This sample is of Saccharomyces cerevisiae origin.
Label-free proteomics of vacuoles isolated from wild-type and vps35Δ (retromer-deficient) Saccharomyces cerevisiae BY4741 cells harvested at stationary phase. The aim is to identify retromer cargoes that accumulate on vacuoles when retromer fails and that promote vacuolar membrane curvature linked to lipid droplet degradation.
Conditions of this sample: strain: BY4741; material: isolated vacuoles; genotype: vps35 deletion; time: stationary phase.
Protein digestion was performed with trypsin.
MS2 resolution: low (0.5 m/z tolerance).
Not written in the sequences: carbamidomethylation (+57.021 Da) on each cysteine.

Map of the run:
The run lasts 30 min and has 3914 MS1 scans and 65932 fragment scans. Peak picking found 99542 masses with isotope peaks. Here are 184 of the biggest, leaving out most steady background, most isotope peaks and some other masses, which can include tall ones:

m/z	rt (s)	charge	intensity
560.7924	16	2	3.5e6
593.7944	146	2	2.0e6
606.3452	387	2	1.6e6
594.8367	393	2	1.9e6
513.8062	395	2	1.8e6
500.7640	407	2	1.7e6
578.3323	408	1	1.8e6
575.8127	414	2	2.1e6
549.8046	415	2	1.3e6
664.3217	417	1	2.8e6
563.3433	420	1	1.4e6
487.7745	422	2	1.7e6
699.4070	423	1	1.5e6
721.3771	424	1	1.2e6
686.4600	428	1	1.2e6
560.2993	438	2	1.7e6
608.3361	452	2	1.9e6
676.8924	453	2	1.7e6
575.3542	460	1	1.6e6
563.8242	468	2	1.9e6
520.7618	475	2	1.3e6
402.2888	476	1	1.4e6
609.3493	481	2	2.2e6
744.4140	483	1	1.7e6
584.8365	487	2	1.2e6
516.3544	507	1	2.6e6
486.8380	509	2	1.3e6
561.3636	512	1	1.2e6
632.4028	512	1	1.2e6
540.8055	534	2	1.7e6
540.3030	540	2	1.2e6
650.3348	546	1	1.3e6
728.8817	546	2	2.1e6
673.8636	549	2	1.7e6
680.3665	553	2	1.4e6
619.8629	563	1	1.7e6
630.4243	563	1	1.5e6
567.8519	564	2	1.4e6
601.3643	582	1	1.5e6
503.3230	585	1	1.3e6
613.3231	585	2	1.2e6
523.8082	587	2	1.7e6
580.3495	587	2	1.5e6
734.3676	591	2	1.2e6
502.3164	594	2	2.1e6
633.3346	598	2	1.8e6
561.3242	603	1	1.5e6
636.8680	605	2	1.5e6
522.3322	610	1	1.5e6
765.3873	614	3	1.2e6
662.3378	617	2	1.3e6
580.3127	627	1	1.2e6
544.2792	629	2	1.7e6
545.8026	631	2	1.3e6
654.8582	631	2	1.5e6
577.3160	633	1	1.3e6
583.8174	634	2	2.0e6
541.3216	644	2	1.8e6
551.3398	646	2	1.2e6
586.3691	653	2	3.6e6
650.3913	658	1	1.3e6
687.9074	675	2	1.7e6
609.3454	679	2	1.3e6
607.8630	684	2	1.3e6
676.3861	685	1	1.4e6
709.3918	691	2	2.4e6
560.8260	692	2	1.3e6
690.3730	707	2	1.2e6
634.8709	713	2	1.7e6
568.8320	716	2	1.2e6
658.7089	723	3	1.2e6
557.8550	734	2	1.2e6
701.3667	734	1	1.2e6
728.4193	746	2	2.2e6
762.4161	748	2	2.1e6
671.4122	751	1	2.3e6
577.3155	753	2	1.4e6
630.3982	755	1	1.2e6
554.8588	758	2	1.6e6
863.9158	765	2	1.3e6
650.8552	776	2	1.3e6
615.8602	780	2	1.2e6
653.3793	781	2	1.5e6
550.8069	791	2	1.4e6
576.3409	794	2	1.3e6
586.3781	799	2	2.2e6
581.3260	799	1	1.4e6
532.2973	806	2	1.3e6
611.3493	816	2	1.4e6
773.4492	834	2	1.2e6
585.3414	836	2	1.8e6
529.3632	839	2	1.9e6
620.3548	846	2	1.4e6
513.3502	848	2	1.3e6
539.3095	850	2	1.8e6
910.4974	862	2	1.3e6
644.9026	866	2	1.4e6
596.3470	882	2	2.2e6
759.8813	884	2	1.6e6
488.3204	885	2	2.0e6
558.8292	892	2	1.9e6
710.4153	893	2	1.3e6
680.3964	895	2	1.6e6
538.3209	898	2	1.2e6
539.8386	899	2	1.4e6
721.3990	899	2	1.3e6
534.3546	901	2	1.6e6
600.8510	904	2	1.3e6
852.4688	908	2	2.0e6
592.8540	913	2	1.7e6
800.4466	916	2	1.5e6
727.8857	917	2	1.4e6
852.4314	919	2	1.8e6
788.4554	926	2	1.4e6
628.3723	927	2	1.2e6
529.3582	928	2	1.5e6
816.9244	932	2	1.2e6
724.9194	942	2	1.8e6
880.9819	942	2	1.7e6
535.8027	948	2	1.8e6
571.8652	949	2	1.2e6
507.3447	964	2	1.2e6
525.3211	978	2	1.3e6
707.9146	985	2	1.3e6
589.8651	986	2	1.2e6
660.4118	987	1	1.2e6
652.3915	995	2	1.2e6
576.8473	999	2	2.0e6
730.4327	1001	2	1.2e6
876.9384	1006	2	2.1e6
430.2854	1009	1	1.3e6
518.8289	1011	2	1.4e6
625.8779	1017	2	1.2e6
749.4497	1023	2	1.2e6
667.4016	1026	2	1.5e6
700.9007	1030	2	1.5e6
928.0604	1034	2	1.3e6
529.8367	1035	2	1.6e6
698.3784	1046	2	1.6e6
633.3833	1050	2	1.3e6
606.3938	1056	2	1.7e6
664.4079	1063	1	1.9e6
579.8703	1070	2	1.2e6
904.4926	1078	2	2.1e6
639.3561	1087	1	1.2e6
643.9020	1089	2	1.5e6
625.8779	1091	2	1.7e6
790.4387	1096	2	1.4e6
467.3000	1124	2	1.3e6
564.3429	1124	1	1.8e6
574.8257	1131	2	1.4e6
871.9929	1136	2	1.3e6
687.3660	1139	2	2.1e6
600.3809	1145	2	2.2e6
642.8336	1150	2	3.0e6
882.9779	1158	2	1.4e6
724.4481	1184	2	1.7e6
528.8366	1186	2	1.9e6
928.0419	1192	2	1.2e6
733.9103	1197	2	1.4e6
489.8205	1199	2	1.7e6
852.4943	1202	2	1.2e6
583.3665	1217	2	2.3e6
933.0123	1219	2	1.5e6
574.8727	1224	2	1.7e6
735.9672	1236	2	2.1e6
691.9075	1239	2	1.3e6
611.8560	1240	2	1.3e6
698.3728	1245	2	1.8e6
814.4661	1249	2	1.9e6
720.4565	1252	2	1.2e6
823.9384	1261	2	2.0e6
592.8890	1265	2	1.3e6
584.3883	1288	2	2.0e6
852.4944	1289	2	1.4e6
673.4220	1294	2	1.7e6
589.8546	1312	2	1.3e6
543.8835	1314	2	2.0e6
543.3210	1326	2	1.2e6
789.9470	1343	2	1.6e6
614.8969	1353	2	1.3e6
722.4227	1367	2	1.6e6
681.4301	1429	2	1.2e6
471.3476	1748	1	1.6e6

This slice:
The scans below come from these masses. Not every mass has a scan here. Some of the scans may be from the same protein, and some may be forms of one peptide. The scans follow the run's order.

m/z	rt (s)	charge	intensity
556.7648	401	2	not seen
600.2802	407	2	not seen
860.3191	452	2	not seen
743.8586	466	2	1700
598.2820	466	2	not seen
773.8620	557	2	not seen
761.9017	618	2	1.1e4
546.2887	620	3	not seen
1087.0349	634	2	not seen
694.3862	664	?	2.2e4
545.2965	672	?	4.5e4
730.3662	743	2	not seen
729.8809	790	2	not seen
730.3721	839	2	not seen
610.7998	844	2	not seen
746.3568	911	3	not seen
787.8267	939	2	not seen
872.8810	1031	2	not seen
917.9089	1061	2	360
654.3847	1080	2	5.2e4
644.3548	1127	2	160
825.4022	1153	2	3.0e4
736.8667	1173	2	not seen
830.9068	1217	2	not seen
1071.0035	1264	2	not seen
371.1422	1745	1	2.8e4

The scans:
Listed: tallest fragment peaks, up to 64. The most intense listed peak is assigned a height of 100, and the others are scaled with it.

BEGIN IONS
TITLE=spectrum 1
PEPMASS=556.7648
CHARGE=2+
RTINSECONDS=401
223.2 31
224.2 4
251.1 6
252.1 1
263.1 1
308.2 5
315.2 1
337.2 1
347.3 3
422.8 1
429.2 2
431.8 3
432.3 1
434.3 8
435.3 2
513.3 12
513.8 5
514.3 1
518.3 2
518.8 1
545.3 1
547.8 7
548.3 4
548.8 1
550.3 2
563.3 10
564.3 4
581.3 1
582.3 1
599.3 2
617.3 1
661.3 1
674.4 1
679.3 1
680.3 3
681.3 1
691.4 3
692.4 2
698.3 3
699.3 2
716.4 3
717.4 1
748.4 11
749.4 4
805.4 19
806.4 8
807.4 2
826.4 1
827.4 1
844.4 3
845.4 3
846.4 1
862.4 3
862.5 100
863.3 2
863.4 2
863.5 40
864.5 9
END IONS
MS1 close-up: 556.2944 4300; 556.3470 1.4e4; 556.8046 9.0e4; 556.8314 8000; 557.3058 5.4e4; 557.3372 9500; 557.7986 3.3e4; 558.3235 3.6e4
Peak labels:
347.3: y3 +TVK
434.3: y4 +S
563.3: y5 +E
691.4: y6 +Q
748.4: y7 +G
805.4: y8 +G
862.5: y9 +G
431.8: y9(2+)
513.3: y10(2+) +Y
251.1: b2 +SY
308.2: b3 +G
844.4: y9-H2O
223.2: a2
547.8: precursor-H2O(2+)
435.3: y4 M+1
564.3: y5 M+1
806.4: y8 M+1
863.3: y9 M+1
Best hit: SYGGGQESTVK
Confidence: very strong

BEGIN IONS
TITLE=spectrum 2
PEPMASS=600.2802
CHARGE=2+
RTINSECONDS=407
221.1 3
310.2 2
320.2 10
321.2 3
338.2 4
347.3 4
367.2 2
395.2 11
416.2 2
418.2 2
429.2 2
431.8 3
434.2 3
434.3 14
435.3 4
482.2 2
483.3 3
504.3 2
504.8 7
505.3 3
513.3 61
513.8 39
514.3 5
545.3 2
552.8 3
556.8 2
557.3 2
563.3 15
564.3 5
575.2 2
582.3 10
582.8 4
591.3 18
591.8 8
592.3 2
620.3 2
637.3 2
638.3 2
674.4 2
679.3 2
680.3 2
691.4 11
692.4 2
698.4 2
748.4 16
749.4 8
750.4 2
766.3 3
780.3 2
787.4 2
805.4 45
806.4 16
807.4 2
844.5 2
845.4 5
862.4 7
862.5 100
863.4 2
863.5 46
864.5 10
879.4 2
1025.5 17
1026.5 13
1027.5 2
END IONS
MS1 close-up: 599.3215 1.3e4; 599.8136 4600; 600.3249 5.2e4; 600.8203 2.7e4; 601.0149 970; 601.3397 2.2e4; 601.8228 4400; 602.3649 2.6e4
Compared with scan 1, the neutral mass is about 87.03 Da heavier. Shared peaks include that scan's y4, y5, y6, y7, y8, y9, y9(2+) and y10(2+). Shifted by that mass: that scan's b2 to 338.2 (b3 here), b3 to 395.2 (b4 here).
Peak labels:
347.3: y3 +TVK
434.3: y4 +S
563.3: y5 +E
691.4: y6 +Q
748.4: y7 +G
805.4: y8 +G
862.5: y9 +G
431.8: y9(2+)
1025.5: y10 +Y
513.3: y10(2+)
556.8: y11(2+) +S
338.2: b3 +SSY
395.2: b4 +G
637.3: b7 +GGQ
766.3: b8 +E
416.2: y4-H2O
545.3: y5-H2O
674.4: y6-NH3
787.4: y8-H2O
844.5: y9-H2O
845.4: y9-NH3
320.2: b3-H2O
620.3: b7-NH3
310.2: a3
591.3: precursor-H2O(2+)
435.3: y4 M+1
564.3: y5 M+1
692.4: y6 M+1
749.4: y7 M+1
806.4: y8 M+1
863.4: y9 M+1
1026.5: y10 M+1
Best hit: SSYGGGQESTVK
Confidence: very strong

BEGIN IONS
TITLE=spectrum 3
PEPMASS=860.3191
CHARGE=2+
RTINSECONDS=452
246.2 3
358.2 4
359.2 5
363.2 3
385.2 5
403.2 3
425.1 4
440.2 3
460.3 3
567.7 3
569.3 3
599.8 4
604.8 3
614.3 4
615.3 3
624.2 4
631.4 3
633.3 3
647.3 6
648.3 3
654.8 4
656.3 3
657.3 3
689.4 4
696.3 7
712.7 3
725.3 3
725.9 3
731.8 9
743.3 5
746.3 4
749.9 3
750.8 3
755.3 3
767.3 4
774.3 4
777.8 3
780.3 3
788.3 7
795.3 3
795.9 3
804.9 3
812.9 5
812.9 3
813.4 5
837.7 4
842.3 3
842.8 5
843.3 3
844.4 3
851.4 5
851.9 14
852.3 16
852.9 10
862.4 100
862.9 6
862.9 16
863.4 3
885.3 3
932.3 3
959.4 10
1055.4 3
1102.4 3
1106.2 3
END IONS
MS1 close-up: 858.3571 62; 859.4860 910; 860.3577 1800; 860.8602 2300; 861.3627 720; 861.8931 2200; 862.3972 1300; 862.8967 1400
Peak labels:
614.3: y5
959.4: y8 +DTE
403.2: b3 +WSE
647.3: b5 +DE
725.3: y6-H2O
1055.4: y9-H2O
385.2: b3-H2O
246.2: a2
648.3: b5 M+1
Best hit: WSEDENDTEEQHSN
Confidence: very strong

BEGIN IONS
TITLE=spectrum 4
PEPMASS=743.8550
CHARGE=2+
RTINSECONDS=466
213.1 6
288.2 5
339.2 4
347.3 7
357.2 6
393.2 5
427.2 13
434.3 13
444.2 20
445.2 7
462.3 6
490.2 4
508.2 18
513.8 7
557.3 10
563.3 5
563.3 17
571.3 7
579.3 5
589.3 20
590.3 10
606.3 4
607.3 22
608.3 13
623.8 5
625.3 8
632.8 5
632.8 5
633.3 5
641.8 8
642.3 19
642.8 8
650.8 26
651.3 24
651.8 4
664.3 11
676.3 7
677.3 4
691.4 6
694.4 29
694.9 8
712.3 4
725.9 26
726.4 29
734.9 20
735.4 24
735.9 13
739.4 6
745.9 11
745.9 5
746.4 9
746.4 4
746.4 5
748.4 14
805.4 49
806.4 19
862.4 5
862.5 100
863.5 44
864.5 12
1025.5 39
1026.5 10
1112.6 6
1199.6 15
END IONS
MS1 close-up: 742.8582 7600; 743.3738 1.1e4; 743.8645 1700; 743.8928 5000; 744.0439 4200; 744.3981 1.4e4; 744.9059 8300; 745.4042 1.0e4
Compared with scan 2, this peptide measures about 287.15 Da heavier. The peaks in common include scan 2's y4, y5, y6, y7, y8, y9 and y10. Shifted by that mass: that scan's b3 to 625.3 (b6 here).
Peak labels:
434.3: y4
563.3: y5 +E
691.4: y6 +Q
748.4: y7 +G
805.4: y8 +G
862.5: y9 +G
1025.5: y10 +Y
1199.6: y12 +SS
650.8: y13(2+) +T
694.4: y14(2+) +S
288.2: b3 +VST
462.3: b5 +SS
625.3: b6 +Y
739.4: b8 +GG
641.8: y13-H2O(2+)
357.2: b4-H2O
444.2: b5-H2O
607.3: b6-H2O
664.3: b7-H2O
734.9: precursor-H2O(2+)
806.4: y8 M+1
863.5: y9 M+1
1026.5: y10 M+1
Best hit: VSTSSYGGGQESTVK
Confidence: very strong

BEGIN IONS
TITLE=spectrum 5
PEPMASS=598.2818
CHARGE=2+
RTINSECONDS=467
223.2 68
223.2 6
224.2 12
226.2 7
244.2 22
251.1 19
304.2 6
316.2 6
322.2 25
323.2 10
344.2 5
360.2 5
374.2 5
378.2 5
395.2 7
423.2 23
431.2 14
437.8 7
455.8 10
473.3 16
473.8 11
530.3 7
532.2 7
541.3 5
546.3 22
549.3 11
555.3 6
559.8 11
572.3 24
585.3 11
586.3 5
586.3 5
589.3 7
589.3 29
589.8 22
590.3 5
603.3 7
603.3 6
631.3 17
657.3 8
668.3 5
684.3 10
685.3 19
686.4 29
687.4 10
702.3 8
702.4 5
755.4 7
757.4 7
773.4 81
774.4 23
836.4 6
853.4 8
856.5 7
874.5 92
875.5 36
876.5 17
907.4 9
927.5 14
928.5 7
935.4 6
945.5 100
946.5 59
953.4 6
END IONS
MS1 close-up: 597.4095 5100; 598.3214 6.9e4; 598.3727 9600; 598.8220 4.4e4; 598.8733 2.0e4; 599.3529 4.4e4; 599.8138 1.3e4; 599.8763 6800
Peak labels:
244.2: y2 +PK
572.3: y5 +NDV
686.4: y6 +N
773.4: y7 +S
874.5: y8 +T
437.8: y8(2+)
945.5: y9 +A
473.3: y9(2+)
251.1: b2 +SY
322.2: b3 +A
423.2: b4 +T
853.4: b8
226.2: y2-H2O
668.3: y6-H2O
755.4: y7-H2O
856.5: y8-H2O
927.5: y9-H2O
304.2: b3-H2O
836.4: b8-NH3
935.4: b9-NH3
223.2: a2
395.2: a4
589.3: precursor-H2O(2+)
687.4: y6 M+1
774.4: y7 M+1
875.5: y8 M+1
946.5: y9 M+1
Best hit: SYATSNNDVPK
Confidence: very strong

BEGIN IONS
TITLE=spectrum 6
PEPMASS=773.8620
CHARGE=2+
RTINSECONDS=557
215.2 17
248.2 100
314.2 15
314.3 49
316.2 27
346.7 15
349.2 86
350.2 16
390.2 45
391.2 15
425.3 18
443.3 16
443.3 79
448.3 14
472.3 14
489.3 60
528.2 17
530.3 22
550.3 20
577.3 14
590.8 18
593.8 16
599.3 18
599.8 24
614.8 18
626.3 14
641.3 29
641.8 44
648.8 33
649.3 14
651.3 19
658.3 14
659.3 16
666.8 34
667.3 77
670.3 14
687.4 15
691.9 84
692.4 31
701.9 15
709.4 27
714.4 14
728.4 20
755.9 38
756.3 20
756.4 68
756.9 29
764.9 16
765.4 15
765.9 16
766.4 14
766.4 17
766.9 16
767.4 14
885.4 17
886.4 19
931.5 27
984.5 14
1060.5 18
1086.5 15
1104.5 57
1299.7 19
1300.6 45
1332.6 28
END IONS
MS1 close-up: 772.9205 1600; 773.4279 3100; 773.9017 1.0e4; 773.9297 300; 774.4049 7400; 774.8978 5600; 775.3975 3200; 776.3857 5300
Peak labels:
248.2: y2 +TQ
349.2: y3 +T
448.3: y4 +V
577.3: y5 +E
714.4: y6 +H
1104.5: y10
1332.6: y12 +VE
666.8: y12(2+)
215.2: b2 +TI
314.3: b3 +V
443.3: b4 +E
530.3: b5 +S
550.3: b10(2+)
599.8: b11(2+) +V
1299.7: b12 +T
1086.5: y10-H2O
425.3: b4-H2O
599.3: b6-H2O
764.9: precursor-H2O(2+)
350.2: y3 M+1
Best hit: TIVESSSEHEVTTQ
Confidence: very strong

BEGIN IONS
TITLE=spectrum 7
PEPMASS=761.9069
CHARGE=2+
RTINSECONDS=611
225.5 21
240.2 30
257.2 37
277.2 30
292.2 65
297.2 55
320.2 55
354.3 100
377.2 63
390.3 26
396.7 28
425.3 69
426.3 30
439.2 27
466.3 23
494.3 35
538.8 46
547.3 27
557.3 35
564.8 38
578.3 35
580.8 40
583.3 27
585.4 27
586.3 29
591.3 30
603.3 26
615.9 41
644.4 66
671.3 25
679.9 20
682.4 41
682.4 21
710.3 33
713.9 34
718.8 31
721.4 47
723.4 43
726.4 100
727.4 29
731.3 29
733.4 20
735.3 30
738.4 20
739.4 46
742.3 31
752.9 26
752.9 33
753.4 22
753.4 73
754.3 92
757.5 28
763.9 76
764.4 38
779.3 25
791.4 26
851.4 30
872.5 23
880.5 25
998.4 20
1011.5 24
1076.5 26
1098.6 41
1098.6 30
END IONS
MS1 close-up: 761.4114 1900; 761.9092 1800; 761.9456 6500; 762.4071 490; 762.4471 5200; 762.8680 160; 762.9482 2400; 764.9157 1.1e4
Peak labels:
377.2: y3 +TEK
547.3: y5 +VA
644.4: y6 +P
757.5: y7 +I
872.5: y8 +D
1098.6: y10 +PE
726.4: y13(2+) +PQK
297.2: b3 +APQ
425.3: b4 +K
738.4: a7
752.9: precursor-H2O(2+)
Best hit: APQKPEDIPVATEK
Confidence: very strong

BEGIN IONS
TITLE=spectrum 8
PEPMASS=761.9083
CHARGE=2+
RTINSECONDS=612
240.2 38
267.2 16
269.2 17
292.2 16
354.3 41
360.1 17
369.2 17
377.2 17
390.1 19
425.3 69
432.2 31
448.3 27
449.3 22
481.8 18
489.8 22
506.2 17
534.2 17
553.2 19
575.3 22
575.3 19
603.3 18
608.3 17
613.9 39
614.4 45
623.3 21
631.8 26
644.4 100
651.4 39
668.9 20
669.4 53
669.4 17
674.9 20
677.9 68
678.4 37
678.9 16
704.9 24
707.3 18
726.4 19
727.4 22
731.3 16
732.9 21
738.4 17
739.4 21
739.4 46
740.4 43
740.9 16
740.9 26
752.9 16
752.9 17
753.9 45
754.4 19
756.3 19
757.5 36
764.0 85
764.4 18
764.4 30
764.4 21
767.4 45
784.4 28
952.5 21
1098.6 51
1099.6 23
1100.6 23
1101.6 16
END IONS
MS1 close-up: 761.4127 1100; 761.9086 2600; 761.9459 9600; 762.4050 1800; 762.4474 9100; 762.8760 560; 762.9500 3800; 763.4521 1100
The same precursor as scan 7 and at about the same time. The peaks in common include that scan's b4, y3, y6, y7, y10 and y13(2+).
Peak labels:
377.2: y3 +TEK
448.3: y4 +A
644.4: y6 +PV
757.5: y7 +I
1098.6: y10 +PED
613.9: y11(2+) +K
677.9: y12(2+) +Q
726.4: y13(2+) +P
425.3: b4
651.4: b6 +PE
269.2: a3
623.3: a6
738.4: a7
752.9: precursor-H2O(2+)
1099.6: y10 M+1
Best hit: APQKPEDIPVATEK
Confidence: very strong

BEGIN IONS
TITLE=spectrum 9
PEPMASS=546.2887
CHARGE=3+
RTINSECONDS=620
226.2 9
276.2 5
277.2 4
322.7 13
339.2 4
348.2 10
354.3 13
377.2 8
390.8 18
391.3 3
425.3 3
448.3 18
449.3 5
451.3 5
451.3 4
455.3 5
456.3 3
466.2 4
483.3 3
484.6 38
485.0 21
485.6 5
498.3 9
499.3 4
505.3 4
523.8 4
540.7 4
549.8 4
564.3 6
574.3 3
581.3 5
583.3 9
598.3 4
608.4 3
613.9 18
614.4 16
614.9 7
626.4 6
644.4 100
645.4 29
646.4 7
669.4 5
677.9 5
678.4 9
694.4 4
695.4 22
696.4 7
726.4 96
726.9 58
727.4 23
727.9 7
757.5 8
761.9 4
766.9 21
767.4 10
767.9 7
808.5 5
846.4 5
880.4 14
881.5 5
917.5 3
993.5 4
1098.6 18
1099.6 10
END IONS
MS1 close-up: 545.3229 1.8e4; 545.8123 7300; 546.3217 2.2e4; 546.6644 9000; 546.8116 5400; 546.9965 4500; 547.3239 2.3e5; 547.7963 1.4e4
Against scan 8, this peptide measures about 114.04 Da heavier. Shared peaks include that scan's y3, y4, y6, y7, y10, y11(2+), y12(2+) and y13(2+).
Peak labels:
276.2: y2 +EK
377.2: y3 +T
448.3: y4 +A
644.4: y6 +PV
322.7: y6(2+)
757.5: y7 +I
1098.6: y10 +PED
549.8: y10(2+)
613.9: y11(2+) +K
677.9: y12(2+) +Q
726.4: y13(2+) +P
484.6: y13(3+)
761.9: y14(2+) +A
880.4: b8
993.5: b9 +I
626.4: y6-H2O
608.4: a6
449.3: y4 M+1
645.4: y6 M+1
881.5: b8 M+1
1099.6: y10 M+1
Best hit: NAPQKPEDIPVATEK
Confidence: very strong

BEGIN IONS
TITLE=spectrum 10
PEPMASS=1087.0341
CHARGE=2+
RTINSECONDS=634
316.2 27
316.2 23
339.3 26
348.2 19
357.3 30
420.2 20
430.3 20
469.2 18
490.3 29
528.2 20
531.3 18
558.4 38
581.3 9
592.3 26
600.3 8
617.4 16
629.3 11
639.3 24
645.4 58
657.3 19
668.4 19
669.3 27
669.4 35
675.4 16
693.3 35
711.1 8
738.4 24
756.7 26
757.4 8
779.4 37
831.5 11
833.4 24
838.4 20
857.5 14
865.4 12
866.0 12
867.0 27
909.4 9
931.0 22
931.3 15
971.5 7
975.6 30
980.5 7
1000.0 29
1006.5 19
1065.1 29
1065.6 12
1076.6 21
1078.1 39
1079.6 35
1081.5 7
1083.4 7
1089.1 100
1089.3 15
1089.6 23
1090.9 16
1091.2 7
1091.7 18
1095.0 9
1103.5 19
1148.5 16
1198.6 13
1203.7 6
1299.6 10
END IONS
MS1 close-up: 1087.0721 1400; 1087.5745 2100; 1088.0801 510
Compared with scan 6, the neutral mass is about 626.34 Da heavier. Recurring here: scan 6's b12. Shifted by that mass: scan 6's y3 to 975.6 (y9 here), y5 to 1203.7 (y11 here).
Peak labels:
357.3: y3 +PIK
558.4: y5 +SN
645.4: y6 +S
975.6: y9 +TTQ
1203.7: y11 +EV
866.0: y16(2+)
617.4: b6
833.4: b8 +SE
1198.6: b11 +HEV
1299.6: b12 +T
339.3: y3-H2O
857.5: y8-NH3
1081.5: b10-H2O
1078.1: precursor-H2O(2+)
Best hit: TIVESSSEHEVTTQSSNPIK
Confidence: strong

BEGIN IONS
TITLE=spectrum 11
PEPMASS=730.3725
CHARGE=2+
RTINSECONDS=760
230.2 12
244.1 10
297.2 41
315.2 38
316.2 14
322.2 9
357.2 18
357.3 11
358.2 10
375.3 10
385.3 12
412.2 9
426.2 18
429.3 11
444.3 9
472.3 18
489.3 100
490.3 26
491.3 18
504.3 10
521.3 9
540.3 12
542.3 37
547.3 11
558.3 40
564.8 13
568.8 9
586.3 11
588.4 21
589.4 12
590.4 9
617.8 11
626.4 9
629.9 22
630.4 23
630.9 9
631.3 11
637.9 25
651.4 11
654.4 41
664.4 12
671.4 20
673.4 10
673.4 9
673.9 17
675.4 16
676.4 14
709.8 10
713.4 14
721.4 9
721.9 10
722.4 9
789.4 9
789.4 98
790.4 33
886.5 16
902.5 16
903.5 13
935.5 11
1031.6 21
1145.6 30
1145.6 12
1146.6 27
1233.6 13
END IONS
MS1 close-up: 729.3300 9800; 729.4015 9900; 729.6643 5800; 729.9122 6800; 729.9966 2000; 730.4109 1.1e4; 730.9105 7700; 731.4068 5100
Peak labels:
375.3: y3 +N(+0.98)LK
489.3: y4 +N
588.4: y5 +V
675.4: y6 +S
789.4: y7 +N
902.5: y8 +I
1031.6: y9 +E
1145.6: y10 +N
629.9: y11(2+) +I
673.4: y12(2+) +S
315.2: b3 +NSI
429.3: b4 +N
558.3: b5 +E
671.4: b6 +I
357.2: y3-H2O
472.3: y4-NH3
297.2: b3-H2O
412.2: b4-NH3
540.3: b5-H2O
654.4: b6-NH3
721.4: precursor-H2O(2+)
490.3: y4 M+1
790.4: y7 M+1
Best hit: NSINEINSVNN(+0.98)LK
Confidence: moderate
Also possible: NSINEINSVN(+0.98)NLK, very weak
The site of the modification is ambiguous.

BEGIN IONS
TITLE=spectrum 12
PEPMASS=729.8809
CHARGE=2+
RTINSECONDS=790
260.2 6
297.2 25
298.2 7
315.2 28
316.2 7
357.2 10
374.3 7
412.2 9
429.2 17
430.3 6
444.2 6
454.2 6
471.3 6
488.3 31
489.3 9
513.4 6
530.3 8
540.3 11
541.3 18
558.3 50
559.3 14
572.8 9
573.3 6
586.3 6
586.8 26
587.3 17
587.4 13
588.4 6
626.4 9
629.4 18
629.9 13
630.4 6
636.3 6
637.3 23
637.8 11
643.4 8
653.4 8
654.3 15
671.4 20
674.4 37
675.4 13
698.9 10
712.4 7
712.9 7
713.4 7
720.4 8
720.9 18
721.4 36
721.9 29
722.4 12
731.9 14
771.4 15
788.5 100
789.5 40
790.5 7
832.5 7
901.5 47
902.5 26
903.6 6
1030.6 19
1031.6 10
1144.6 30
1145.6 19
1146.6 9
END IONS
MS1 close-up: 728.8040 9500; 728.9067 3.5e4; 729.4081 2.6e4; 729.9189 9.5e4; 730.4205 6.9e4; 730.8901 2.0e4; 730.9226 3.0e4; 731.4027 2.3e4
Peak labels:
260.2: y2 +LK
374.3: y3 +N
488.3: y4 +N
587.3: y5 +V
674.4: y6 +S
788.5: y7 +N
901.5: y8 +I
1030.6: y9 +E
1144.6: y10 +N
572.8: y10(2+)
629.4: y11(2+) +I
315.2: b3 +NSI
429.2: b4 +N
558.3: b5 +E
671.4: b6 +I
357.2: y3-NH3
471.3: y4-NH3
771.4: y7-NH3
297.2: b3-H2O
412.2: b4-NH3
540.3: b5-H2O
541.3: b5-NH3
653.4: b6-H2O
654.3: b6-NH3
530.3: a5
643.4: a6
720.9: precursor-H2O(2+)
430.3: b4 M+1
489.3: y4 M+1
559.3: b5 M+1
675.4: y6 M+1
789.5: y7 M+1
902.5: y8 M+1
1031.6: y9 M+1
1145.6: y10 M+1
Best hit: NSINEINSVNNLK
Confidence: very strong

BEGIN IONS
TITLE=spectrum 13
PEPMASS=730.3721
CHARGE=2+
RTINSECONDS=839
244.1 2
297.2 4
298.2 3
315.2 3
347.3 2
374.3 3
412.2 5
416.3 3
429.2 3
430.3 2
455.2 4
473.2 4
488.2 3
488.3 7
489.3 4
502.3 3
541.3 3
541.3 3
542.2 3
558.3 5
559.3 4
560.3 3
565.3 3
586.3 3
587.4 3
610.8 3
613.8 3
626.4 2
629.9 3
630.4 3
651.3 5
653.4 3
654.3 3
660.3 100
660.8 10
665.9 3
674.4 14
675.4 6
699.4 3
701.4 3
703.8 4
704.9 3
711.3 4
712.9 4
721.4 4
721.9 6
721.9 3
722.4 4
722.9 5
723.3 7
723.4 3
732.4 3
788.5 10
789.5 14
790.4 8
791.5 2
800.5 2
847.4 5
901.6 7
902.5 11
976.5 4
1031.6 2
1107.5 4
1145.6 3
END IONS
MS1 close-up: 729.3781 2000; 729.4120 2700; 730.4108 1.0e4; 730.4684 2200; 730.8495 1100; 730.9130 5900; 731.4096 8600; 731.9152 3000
Against scan 12, this peptide measures about 0.98 Da heavier. The peaks in common include that scan's b3, b4, b5, y3, y4, y5, y6 and y11(2+).
Peak labels:
374.3: y3 +NLK
488.3: y4 +N
587.4: y5 +V
674.4: y6 +S
789.5: y7 +N(+0.98)
902.5: y8 +I
1031.6: y9 +E
1145.6: y10 +N
629.9: y11(2+) +I
315.2: b3 +NSI
429.2: b4 +N
558.3: b5 +E
297.2: b3-H2O
412.2: b4-NH3
541.3: b5-NH3
653.4: b6-H2O
654.3: b6-NH3
675.4: y6 M+1
790.4: y7 M+1
Best hit: NSINEIN(+0.98)SVNNLK
Confidence: strong

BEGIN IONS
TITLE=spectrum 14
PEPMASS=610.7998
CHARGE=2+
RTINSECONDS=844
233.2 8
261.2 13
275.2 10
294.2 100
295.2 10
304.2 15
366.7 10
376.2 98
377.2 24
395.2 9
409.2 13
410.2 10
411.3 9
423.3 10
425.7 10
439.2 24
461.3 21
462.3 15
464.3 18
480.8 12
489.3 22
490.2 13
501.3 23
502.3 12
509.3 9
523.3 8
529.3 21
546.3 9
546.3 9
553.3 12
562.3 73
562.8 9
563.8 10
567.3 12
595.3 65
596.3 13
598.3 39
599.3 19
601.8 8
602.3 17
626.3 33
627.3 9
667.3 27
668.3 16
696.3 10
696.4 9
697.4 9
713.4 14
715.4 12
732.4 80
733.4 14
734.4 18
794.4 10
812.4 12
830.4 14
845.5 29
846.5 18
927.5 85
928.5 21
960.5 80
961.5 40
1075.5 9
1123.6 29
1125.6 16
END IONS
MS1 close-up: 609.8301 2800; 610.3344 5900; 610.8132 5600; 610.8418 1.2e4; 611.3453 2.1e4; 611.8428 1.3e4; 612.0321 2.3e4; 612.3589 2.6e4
Peak labels:
294.2: y2 +FK
409.2: y3 +D
595.3: y5 +SV
732.4: y6 +H
366.7: y6(2+)
845.5: y7 +L
423.3: y7(2+)
960.5: y8 +D
480.8: y8(2+)
1123.6: y9 +Y
562.3: y9(2+)
261.2: b2 +PY
376.2: b3 +D
489.3: b4 +L
626.3: b5 +H
713.4: b6 +S
812.4: b7 +V
927.5: b8 +D
715.4: y6-NH3
794.4: b7-H2O
233.2: a2
461.3: a4
601.8: precursor-H2O(2+)
377.2: b3 M+1
596.3: y5 M+1
627.3: b5 M+1
733.4: y6 M+1
846.5: y7 M+1
928.5: b8 M+1
961.5: y8 M+1
Best hit: PYDLHSVDFK
Confidence: very strong

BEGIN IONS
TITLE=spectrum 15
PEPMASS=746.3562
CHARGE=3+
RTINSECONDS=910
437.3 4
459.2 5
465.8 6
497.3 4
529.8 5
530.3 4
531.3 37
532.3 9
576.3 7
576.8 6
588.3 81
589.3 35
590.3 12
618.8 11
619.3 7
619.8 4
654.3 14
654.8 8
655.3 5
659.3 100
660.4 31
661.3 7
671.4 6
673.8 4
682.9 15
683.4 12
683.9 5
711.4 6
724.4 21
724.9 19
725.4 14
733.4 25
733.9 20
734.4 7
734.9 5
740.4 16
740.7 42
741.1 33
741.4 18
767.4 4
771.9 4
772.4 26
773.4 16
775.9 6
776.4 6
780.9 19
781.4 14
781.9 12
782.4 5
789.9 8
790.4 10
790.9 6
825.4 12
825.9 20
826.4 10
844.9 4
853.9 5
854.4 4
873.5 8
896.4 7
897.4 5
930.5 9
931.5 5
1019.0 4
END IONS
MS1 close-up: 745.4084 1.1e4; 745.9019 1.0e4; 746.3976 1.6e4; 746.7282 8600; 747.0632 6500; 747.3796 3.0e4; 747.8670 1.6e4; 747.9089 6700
Peak labels:
531.3: y5
588.3: y6 +G
659.3: y7 +A
772.4: y8 +L
873.5: y9 +T
930.5: y10 +G
529.8: y12(2+) +GA
671.4: y14(2+) +PW
771.9: y17(2+) +GGS
1019.0: y21(2+)
459.2: b4
896.4: b9
618.8: b12(2+) +PWG
654.3: b13(2+) +A
682.9: b14(2+) +G
733.4: b15(2+) +T
789.9: b16(2+) +L
825.4: b17(2+) +A
853.9: b18(2+) +G
780.9: b16-H2O(2+)
724.4: b15-H2O(2+) or a7
740.7: precursor-H2O(3+)
532.3: y5 M+1
589.3: y6 M+1
660.4: y7 M+1
773.4: y8 M+1
897.4: b9 M+1
931.5: y10 M+1
Best hit: SIEEVHGGSPWGAGTLAGPDGSR
Confidence: very strong

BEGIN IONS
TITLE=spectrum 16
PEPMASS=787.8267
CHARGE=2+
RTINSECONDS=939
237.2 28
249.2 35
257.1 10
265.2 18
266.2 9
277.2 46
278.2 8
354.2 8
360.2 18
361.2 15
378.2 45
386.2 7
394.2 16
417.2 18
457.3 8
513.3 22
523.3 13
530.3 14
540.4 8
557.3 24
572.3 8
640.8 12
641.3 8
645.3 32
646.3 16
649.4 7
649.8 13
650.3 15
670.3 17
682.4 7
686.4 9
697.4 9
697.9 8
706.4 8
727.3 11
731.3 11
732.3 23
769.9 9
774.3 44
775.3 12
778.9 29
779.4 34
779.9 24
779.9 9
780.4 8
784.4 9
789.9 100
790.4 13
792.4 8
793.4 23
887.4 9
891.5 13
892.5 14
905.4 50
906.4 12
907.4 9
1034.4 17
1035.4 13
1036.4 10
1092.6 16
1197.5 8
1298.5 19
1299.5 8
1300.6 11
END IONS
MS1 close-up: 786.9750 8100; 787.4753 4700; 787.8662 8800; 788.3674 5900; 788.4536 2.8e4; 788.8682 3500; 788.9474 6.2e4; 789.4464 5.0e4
Peak labels:
417.2: y3 +HTC
530.3: y4 +L
645.3: y5 +D
774.3: y6 +E
905.4: y7 +M
1034.4: y8 +E
1197.5: y9 +Y
1298.5: y10 +T
649.8: y10(2+)
731.3: y11(2+) +Y
277.2: b2 +IY
378.2: b3 +T
670.3: b5 +YE
887.4: y7-H2O
360.2: b3-H2O
523.3: b4-H2O
249.2: a2
513.3: a4
778.9: precursor-H2O(2+)
646.3: y5 M+1
775.3: y6 M+1
906.4: y7 M+1
1035.4: y8 M+1
1299.5: y10 M+1
Best hit: IYTYEMEDLHTC
Confidence: very strong

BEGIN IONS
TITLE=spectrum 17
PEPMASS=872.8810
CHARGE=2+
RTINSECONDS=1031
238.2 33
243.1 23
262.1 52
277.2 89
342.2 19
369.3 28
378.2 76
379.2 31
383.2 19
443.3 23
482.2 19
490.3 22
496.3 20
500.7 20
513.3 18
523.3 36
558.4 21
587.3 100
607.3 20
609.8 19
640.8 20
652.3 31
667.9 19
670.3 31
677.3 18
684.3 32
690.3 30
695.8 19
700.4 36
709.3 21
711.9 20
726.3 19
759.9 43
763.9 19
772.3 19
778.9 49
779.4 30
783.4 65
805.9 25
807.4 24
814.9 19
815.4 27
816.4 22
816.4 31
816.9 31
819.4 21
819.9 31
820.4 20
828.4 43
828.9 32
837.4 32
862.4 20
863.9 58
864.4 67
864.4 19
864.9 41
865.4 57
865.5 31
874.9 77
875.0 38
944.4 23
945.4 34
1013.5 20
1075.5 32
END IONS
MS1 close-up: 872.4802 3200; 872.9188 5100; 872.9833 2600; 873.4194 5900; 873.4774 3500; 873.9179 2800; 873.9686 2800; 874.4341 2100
Relative to scan 16, the neutral mass is about 170.11 Da heavier. The peaks in common include that scan's b2, b3 and b5. Shifted by that mass: scan 16's y3 to 587.3 (y5 here), y4 to 700.4 (y6 here), y5 to 815.4 (y7 here), y6 to 944.4 (y8 here), y7 to 1075.5 (y9 here).
Peak labels:
587.3: y5
700.4: y6 +L
815.4: y7 +D
944.4: y8 +E
1075.5: y9 +M
684.3: y11(2+) +YE
816.4: y13(2+) +YT
277.2: b2 +IY
378.2: b3 +T
670.3: b5 +YE
778.9: b12(2+)
828.4: b13(2+) +V
523.3: b4-H2O
652.3: b5-H2O
783.4: b6-H2O
513.3: a4
863.9: precursor-H2O(2+)
Best hit: IYTYEMEDLHTCVA
Confidence: very strong

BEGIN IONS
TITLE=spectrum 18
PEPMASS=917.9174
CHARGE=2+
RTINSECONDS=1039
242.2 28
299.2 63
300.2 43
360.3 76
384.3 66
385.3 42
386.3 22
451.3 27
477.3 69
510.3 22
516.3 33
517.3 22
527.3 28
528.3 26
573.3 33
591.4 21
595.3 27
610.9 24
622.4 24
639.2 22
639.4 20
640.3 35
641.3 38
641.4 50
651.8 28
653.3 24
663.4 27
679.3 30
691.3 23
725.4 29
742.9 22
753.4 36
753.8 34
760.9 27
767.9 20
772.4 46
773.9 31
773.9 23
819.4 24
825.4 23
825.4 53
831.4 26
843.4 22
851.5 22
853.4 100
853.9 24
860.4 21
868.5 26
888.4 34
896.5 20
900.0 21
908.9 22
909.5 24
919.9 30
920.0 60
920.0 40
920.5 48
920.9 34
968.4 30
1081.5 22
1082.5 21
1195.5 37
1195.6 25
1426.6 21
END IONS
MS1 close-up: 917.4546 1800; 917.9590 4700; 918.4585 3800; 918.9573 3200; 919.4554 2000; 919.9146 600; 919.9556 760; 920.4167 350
Peak labels:
360.3: y3 +VNK
516.3: y5 +GV
819.4: y8 +GMD
825.4: y15(2+)
299.2: b3 +GQL
527.3: b5 +LD
641.4: b6 +N
772.4: b7 +M
510.3: b5-NH3
384.3: a4
908.9: precursor-H2O(2+)
Best hit: GQLLDNMDEGMDGVVNK
Confidence: moderate

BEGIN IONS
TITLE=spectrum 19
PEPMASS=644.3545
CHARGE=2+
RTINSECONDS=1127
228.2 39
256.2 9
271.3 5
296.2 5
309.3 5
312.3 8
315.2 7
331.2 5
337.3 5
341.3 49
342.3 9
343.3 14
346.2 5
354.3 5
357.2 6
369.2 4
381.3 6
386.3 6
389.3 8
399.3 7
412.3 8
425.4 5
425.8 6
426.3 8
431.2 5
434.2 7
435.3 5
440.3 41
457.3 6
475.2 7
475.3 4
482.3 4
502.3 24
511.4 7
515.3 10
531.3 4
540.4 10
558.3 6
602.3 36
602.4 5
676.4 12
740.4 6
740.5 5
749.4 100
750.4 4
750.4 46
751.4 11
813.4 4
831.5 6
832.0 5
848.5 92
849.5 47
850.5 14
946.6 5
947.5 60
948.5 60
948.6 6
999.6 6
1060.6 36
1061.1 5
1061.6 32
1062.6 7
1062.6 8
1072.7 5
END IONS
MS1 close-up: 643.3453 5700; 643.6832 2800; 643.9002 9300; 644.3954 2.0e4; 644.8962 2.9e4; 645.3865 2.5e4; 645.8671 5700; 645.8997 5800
Peak labels:
386.3: y3 +NPR
515.3: y4 +E
602.3: y5 +S
749.4: y6 +F
848.5: y7 +V
947.5: y8 +V
1060.6: y9 +I
228.2: b2 +NI
341.3: b3 +I
440.3: b4 +V
369.2: y3-NH3
831.5: y7-NH3
999.6: b9-NH3
412.3: a4
511.4: a5
750.4: y6 M+1
849.5: y7 M+1
Best hit: NIIVVFSENPR
Confidence: very strong

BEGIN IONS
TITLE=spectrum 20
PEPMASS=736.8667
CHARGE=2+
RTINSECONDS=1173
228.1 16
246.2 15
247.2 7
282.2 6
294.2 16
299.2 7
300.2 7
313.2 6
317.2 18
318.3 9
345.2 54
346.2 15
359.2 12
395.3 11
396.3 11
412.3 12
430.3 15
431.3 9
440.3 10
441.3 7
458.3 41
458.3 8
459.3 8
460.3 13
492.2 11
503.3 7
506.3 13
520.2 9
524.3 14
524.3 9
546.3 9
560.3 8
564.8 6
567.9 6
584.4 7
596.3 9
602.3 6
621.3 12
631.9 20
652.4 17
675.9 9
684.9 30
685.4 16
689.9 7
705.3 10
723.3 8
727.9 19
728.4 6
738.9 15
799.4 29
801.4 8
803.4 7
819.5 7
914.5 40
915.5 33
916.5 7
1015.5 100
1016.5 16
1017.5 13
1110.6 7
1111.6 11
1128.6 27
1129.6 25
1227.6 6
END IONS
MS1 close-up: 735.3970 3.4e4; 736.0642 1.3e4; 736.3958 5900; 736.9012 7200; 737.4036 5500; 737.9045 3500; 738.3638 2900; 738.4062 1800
Peak labels:
294.2: y2 +FK
395.3: y3 +T
524.3: y4 +E
652.4: y5 +Q
799.4: y6 +F
914.5: y7 +D
1015.5: y8 +T
1128.6: y9 +L
564.8: y9(2+)
1227.6: y10 +V
246.2: b3 +SSA
345.2: b4 +V
458.3: b5 +L
506.3: y4-H2O
1110.6: y9-H2O
1111.6: y9-NH3
228.1: b3-H2O
440.3: b5-H2O
803.4: b8-H2O
317.2: a4
430.3: a5
727.9: precursor-H2O(2+)
1016.5: y8 M+1
Best hit: SSAVLTDFQETFK
Confidence: very strong

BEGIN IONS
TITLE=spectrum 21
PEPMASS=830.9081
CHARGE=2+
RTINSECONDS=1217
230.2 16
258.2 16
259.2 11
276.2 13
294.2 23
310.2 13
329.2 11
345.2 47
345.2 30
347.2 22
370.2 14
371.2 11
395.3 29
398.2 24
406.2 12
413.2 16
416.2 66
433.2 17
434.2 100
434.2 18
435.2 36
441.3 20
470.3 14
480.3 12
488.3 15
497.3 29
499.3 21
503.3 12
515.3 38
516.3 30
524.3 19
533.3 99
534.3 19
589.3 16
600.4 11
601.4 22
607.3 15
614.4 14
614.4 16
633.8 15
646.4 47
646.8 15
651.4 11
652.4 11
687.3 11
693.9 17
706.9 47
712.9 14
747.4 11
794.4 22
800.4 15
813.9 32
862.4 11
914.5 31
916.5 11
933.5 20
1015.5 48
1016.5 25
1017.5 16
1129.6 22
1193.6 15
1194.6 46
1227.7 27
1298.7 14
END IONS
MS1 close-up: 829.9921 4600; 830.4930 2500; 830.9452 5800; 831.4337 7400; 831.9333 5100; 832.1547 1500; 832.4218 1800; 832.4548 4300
Compared with scan 20, the neutral mass is about 188.08 Da heavier. Shared peaks include scan 20's y2, y3, y4, y5, y7, y8 and y10. Shifted by that mass: scan 20's b3 to 434.2 (b5 here), b4 to 533.3 (b6 here), b5 to 646.4 (b7 here).
Peak labels:
294.2: y2 +FK
395.3: y3 +T
524.3: y4 +E
652.4: y5 +Q
914.5: y7 +DF
1015.5: y8 +T
1227.7: y10 +VL
614.4: y10(2+)
1298.7: y11 +A
276.2: b3 +STS
434.2: b5 +SA
533.3: b6 +V
646.4: b7 +L
747.4: b8 +T
862.4: b9 +D
258.2: b3-H2O
345.2: b4-H2O
416.2: b5-H2O
515.3: b6-H2O
406.2: a5
534.3: b6 M+1
1016.5: y8 M+1
Best hit: STSSAVLTDFQETFK
Confidence: very strong

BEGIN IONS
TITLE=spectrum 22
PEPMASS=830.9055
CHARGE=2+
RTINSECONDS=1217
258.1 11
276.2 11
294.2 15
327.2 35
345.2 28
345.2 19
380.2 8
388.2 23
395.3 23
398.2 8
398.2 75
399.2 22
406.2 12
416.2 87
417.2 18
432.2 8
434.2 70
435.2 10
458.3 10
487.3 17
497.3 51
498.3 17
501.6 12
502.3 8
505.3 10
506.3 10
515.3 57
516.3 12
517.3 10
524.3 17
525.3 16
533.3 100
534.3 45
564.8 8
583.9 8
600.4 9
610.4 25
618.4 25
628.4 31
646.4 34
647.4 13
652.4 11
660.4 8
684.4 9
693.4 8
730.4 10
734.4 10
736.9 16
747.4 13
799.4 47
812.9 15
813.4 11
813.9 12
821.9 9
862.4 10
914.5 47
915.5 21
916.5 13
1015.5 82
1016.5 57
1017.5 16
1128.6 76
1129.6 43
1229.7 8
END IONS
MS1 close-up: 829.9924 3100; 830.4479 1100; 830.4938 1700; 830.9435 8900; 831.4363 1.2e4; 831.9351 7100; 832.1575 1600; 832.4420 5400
Same precursor as scan 21 and at about the same time. Recurring here: that scan's b8, b9, y2, y3, y4, y5, y7 and y8.
Peak labels:
294.2: y2 +FK
395.3: y3 +T
524.3: y4 +E
652.4: y5 +Q
799.4: y6 +F
914.5: y7 +D
1015.5: y8 +T
1128.6: y9 +L
564.8: y9(2+)
693.4: y12(2+) +SAV
736.9: y13(2+) +S
276.2: b3 +STS
434.2: b5 +SA
533.3: b6 +V
646.4: b7 +L
747.4: b8 +T
862.4: b9 +D
506.3: y4-H2O
258.1: b3-H2O
345.2: b4-H2O
416.2: b5-H2O
515.3: b6-H2O
628.4: b7-H2O
406.2: a5
505.3: a6
618.4: a7
821.9: precursor-H2O(2+)
417.2: b5-H2O M+1
435.2: b5 M+1
516.3: b6-H2O M+1
534.3: b6 M+1
647.4: b7 M+1
915.5: y7 M+1
1016.5: y8 M+1
1129.6: y9 M+1
Best hit: STSSAVLTDFQETFK
Confidence: very strong

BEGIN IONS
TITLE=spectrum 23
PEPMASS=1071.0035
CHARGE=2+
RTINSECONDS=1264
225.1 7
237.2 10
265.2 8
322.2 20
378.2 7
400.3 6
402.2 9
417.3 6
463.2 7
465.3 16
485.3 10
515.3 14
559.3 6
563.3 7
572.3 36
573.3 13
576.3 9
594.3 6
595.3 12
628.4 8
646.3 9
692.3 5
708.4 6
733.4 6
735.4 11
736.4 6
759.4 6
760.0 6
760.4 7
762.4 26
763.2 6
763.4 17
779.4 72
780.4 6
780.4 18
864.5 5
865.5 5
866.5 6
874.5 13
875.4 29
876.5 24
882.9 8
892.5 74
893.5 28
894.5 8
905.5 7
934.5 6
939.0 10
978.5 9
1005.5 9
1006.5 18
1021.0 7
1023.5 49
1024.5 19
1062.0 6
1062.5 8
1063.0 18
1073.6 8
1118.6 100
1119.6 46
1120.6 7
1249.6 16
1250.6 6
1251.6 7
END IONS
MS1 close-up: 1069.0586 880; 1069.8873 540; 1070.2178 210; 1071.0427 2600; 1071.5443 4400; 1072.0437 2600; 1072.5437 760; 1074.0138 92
Peak labels:
322.2: y2 +FR
485.3: y3 +Y
572.3: y4 +S
735.4: y5 +Y
934.5: y7 +QA
1118.6: y9 +PS
1249.6: y10 +M
939.0: y16(2+)
265.2: b2 +TY
378.2: b3 +I
465.3: b4 +S
594.3: b5 +E
708.4: b6 +N
779.4: b7 +A
892.5: b8 +L
1023.5: b9 +M
1120.6: b10 +P
576.3: b5-H2O
762.4: b7-NH3
874.5: b8-H2O
875.4: b8-NH3
1005.5: b9-H2O
1006.5: b9-NH3
237.2: a2
864.5: a8
1062.0: precursor-H2O(2+)
573.3: y4 M+1
736.4: y5 M+1
763.2: b7-NH3 M+1
780.4: b7 M+1
893.5: b8 M+1
1024.5: b9 M+1
1119.6: y9 M+1
1250.6: y10 M+1
Best hit: TYISENALMPSQAYSYFR
Confidence: very strong

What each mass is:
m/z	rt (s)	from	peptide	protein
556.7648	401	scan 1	SYGGGQESTVK	YCP4
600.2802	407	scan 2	SSYGGGQESTVK	YCP4
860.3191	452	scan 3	WSEDENDTEEQHSN	SLM4
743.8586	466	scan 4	VSTSSYGGGQESTVK	YCP4
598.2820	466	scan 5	SYATSNNDVPK	SLM4
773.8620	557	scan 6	TIVESSSEHEVTTQ	GAA1
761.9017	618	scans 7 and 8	APQKPEDIPVATEK	YCP4
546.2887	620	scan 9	NAPQKPEDIPVATEK	YCP4
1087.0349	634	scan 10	TIVESSSEHEVTTQSSNPIK	GAA1
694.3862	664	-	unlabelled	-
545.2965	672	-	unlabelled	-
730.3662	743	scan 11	NSINEINSVNN(+0.98)LK (site uncertain)	SLM4
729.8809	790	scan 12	NSINEINSVNNLK	SLM4
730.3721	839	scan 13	NSINEIN(+0.98)SVNNLK	SLM4
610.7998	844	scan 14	PYDLHSVDFK	SLM4
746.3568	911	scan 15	SIEEVHGGSPWGAGTLAGPDGSR	YCP4
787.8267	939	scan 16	IYTYEMEDLHTC	SLM4
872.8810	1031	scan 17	IYTYEMEDLHTCVA	SLM4
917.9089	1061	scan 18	GQLLDNMDEGMDGVVNK (uncertain)	TLG1, if the peptide is right
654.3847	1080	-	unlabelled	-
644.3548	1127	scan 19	NIIVVFSENPR	GAA1
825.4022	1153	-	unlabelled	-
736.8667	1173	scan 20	SSAVLTDFQETFK	OST2
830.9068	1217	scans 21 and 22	STSSAVLTDFQETFK	OST2
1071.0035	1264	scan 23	TYISENALMPSQAYSYFR	GAA1
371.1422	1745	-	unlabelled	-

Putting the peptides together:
- Scans 1, 2, 4, 7, 8, 9 and 15: 6 peptides of Flavoprotein-like protein YCP4 (YCP4, P25349). These scans cover residues 51-65, 113-127 and 154-176 of its 247 residues.
- Scans 3, 5, 11, 12, 13, 14, 16 and 17: 6 peptides of Protein SLM4 (SLM4, P38247). These scans cover residues 19-28, 47-70, 80-93 and 107-120 of its 162 residues.
- Scans 6, 10, 19 and 23: 4 peptides of GPI transamidase component GAA1 (GAA1, P39012). These scans cover residues 51-68, 172-182 and 487-506 of its 614 residues.
- Scans 20, 21 and 22: 2 peptides of Dolichyl-diphosphooligosaccharide--protein glycosyltransferase subunit OST2 (OST2, P46964). These scans cover residues 14-28 of its 130 residues.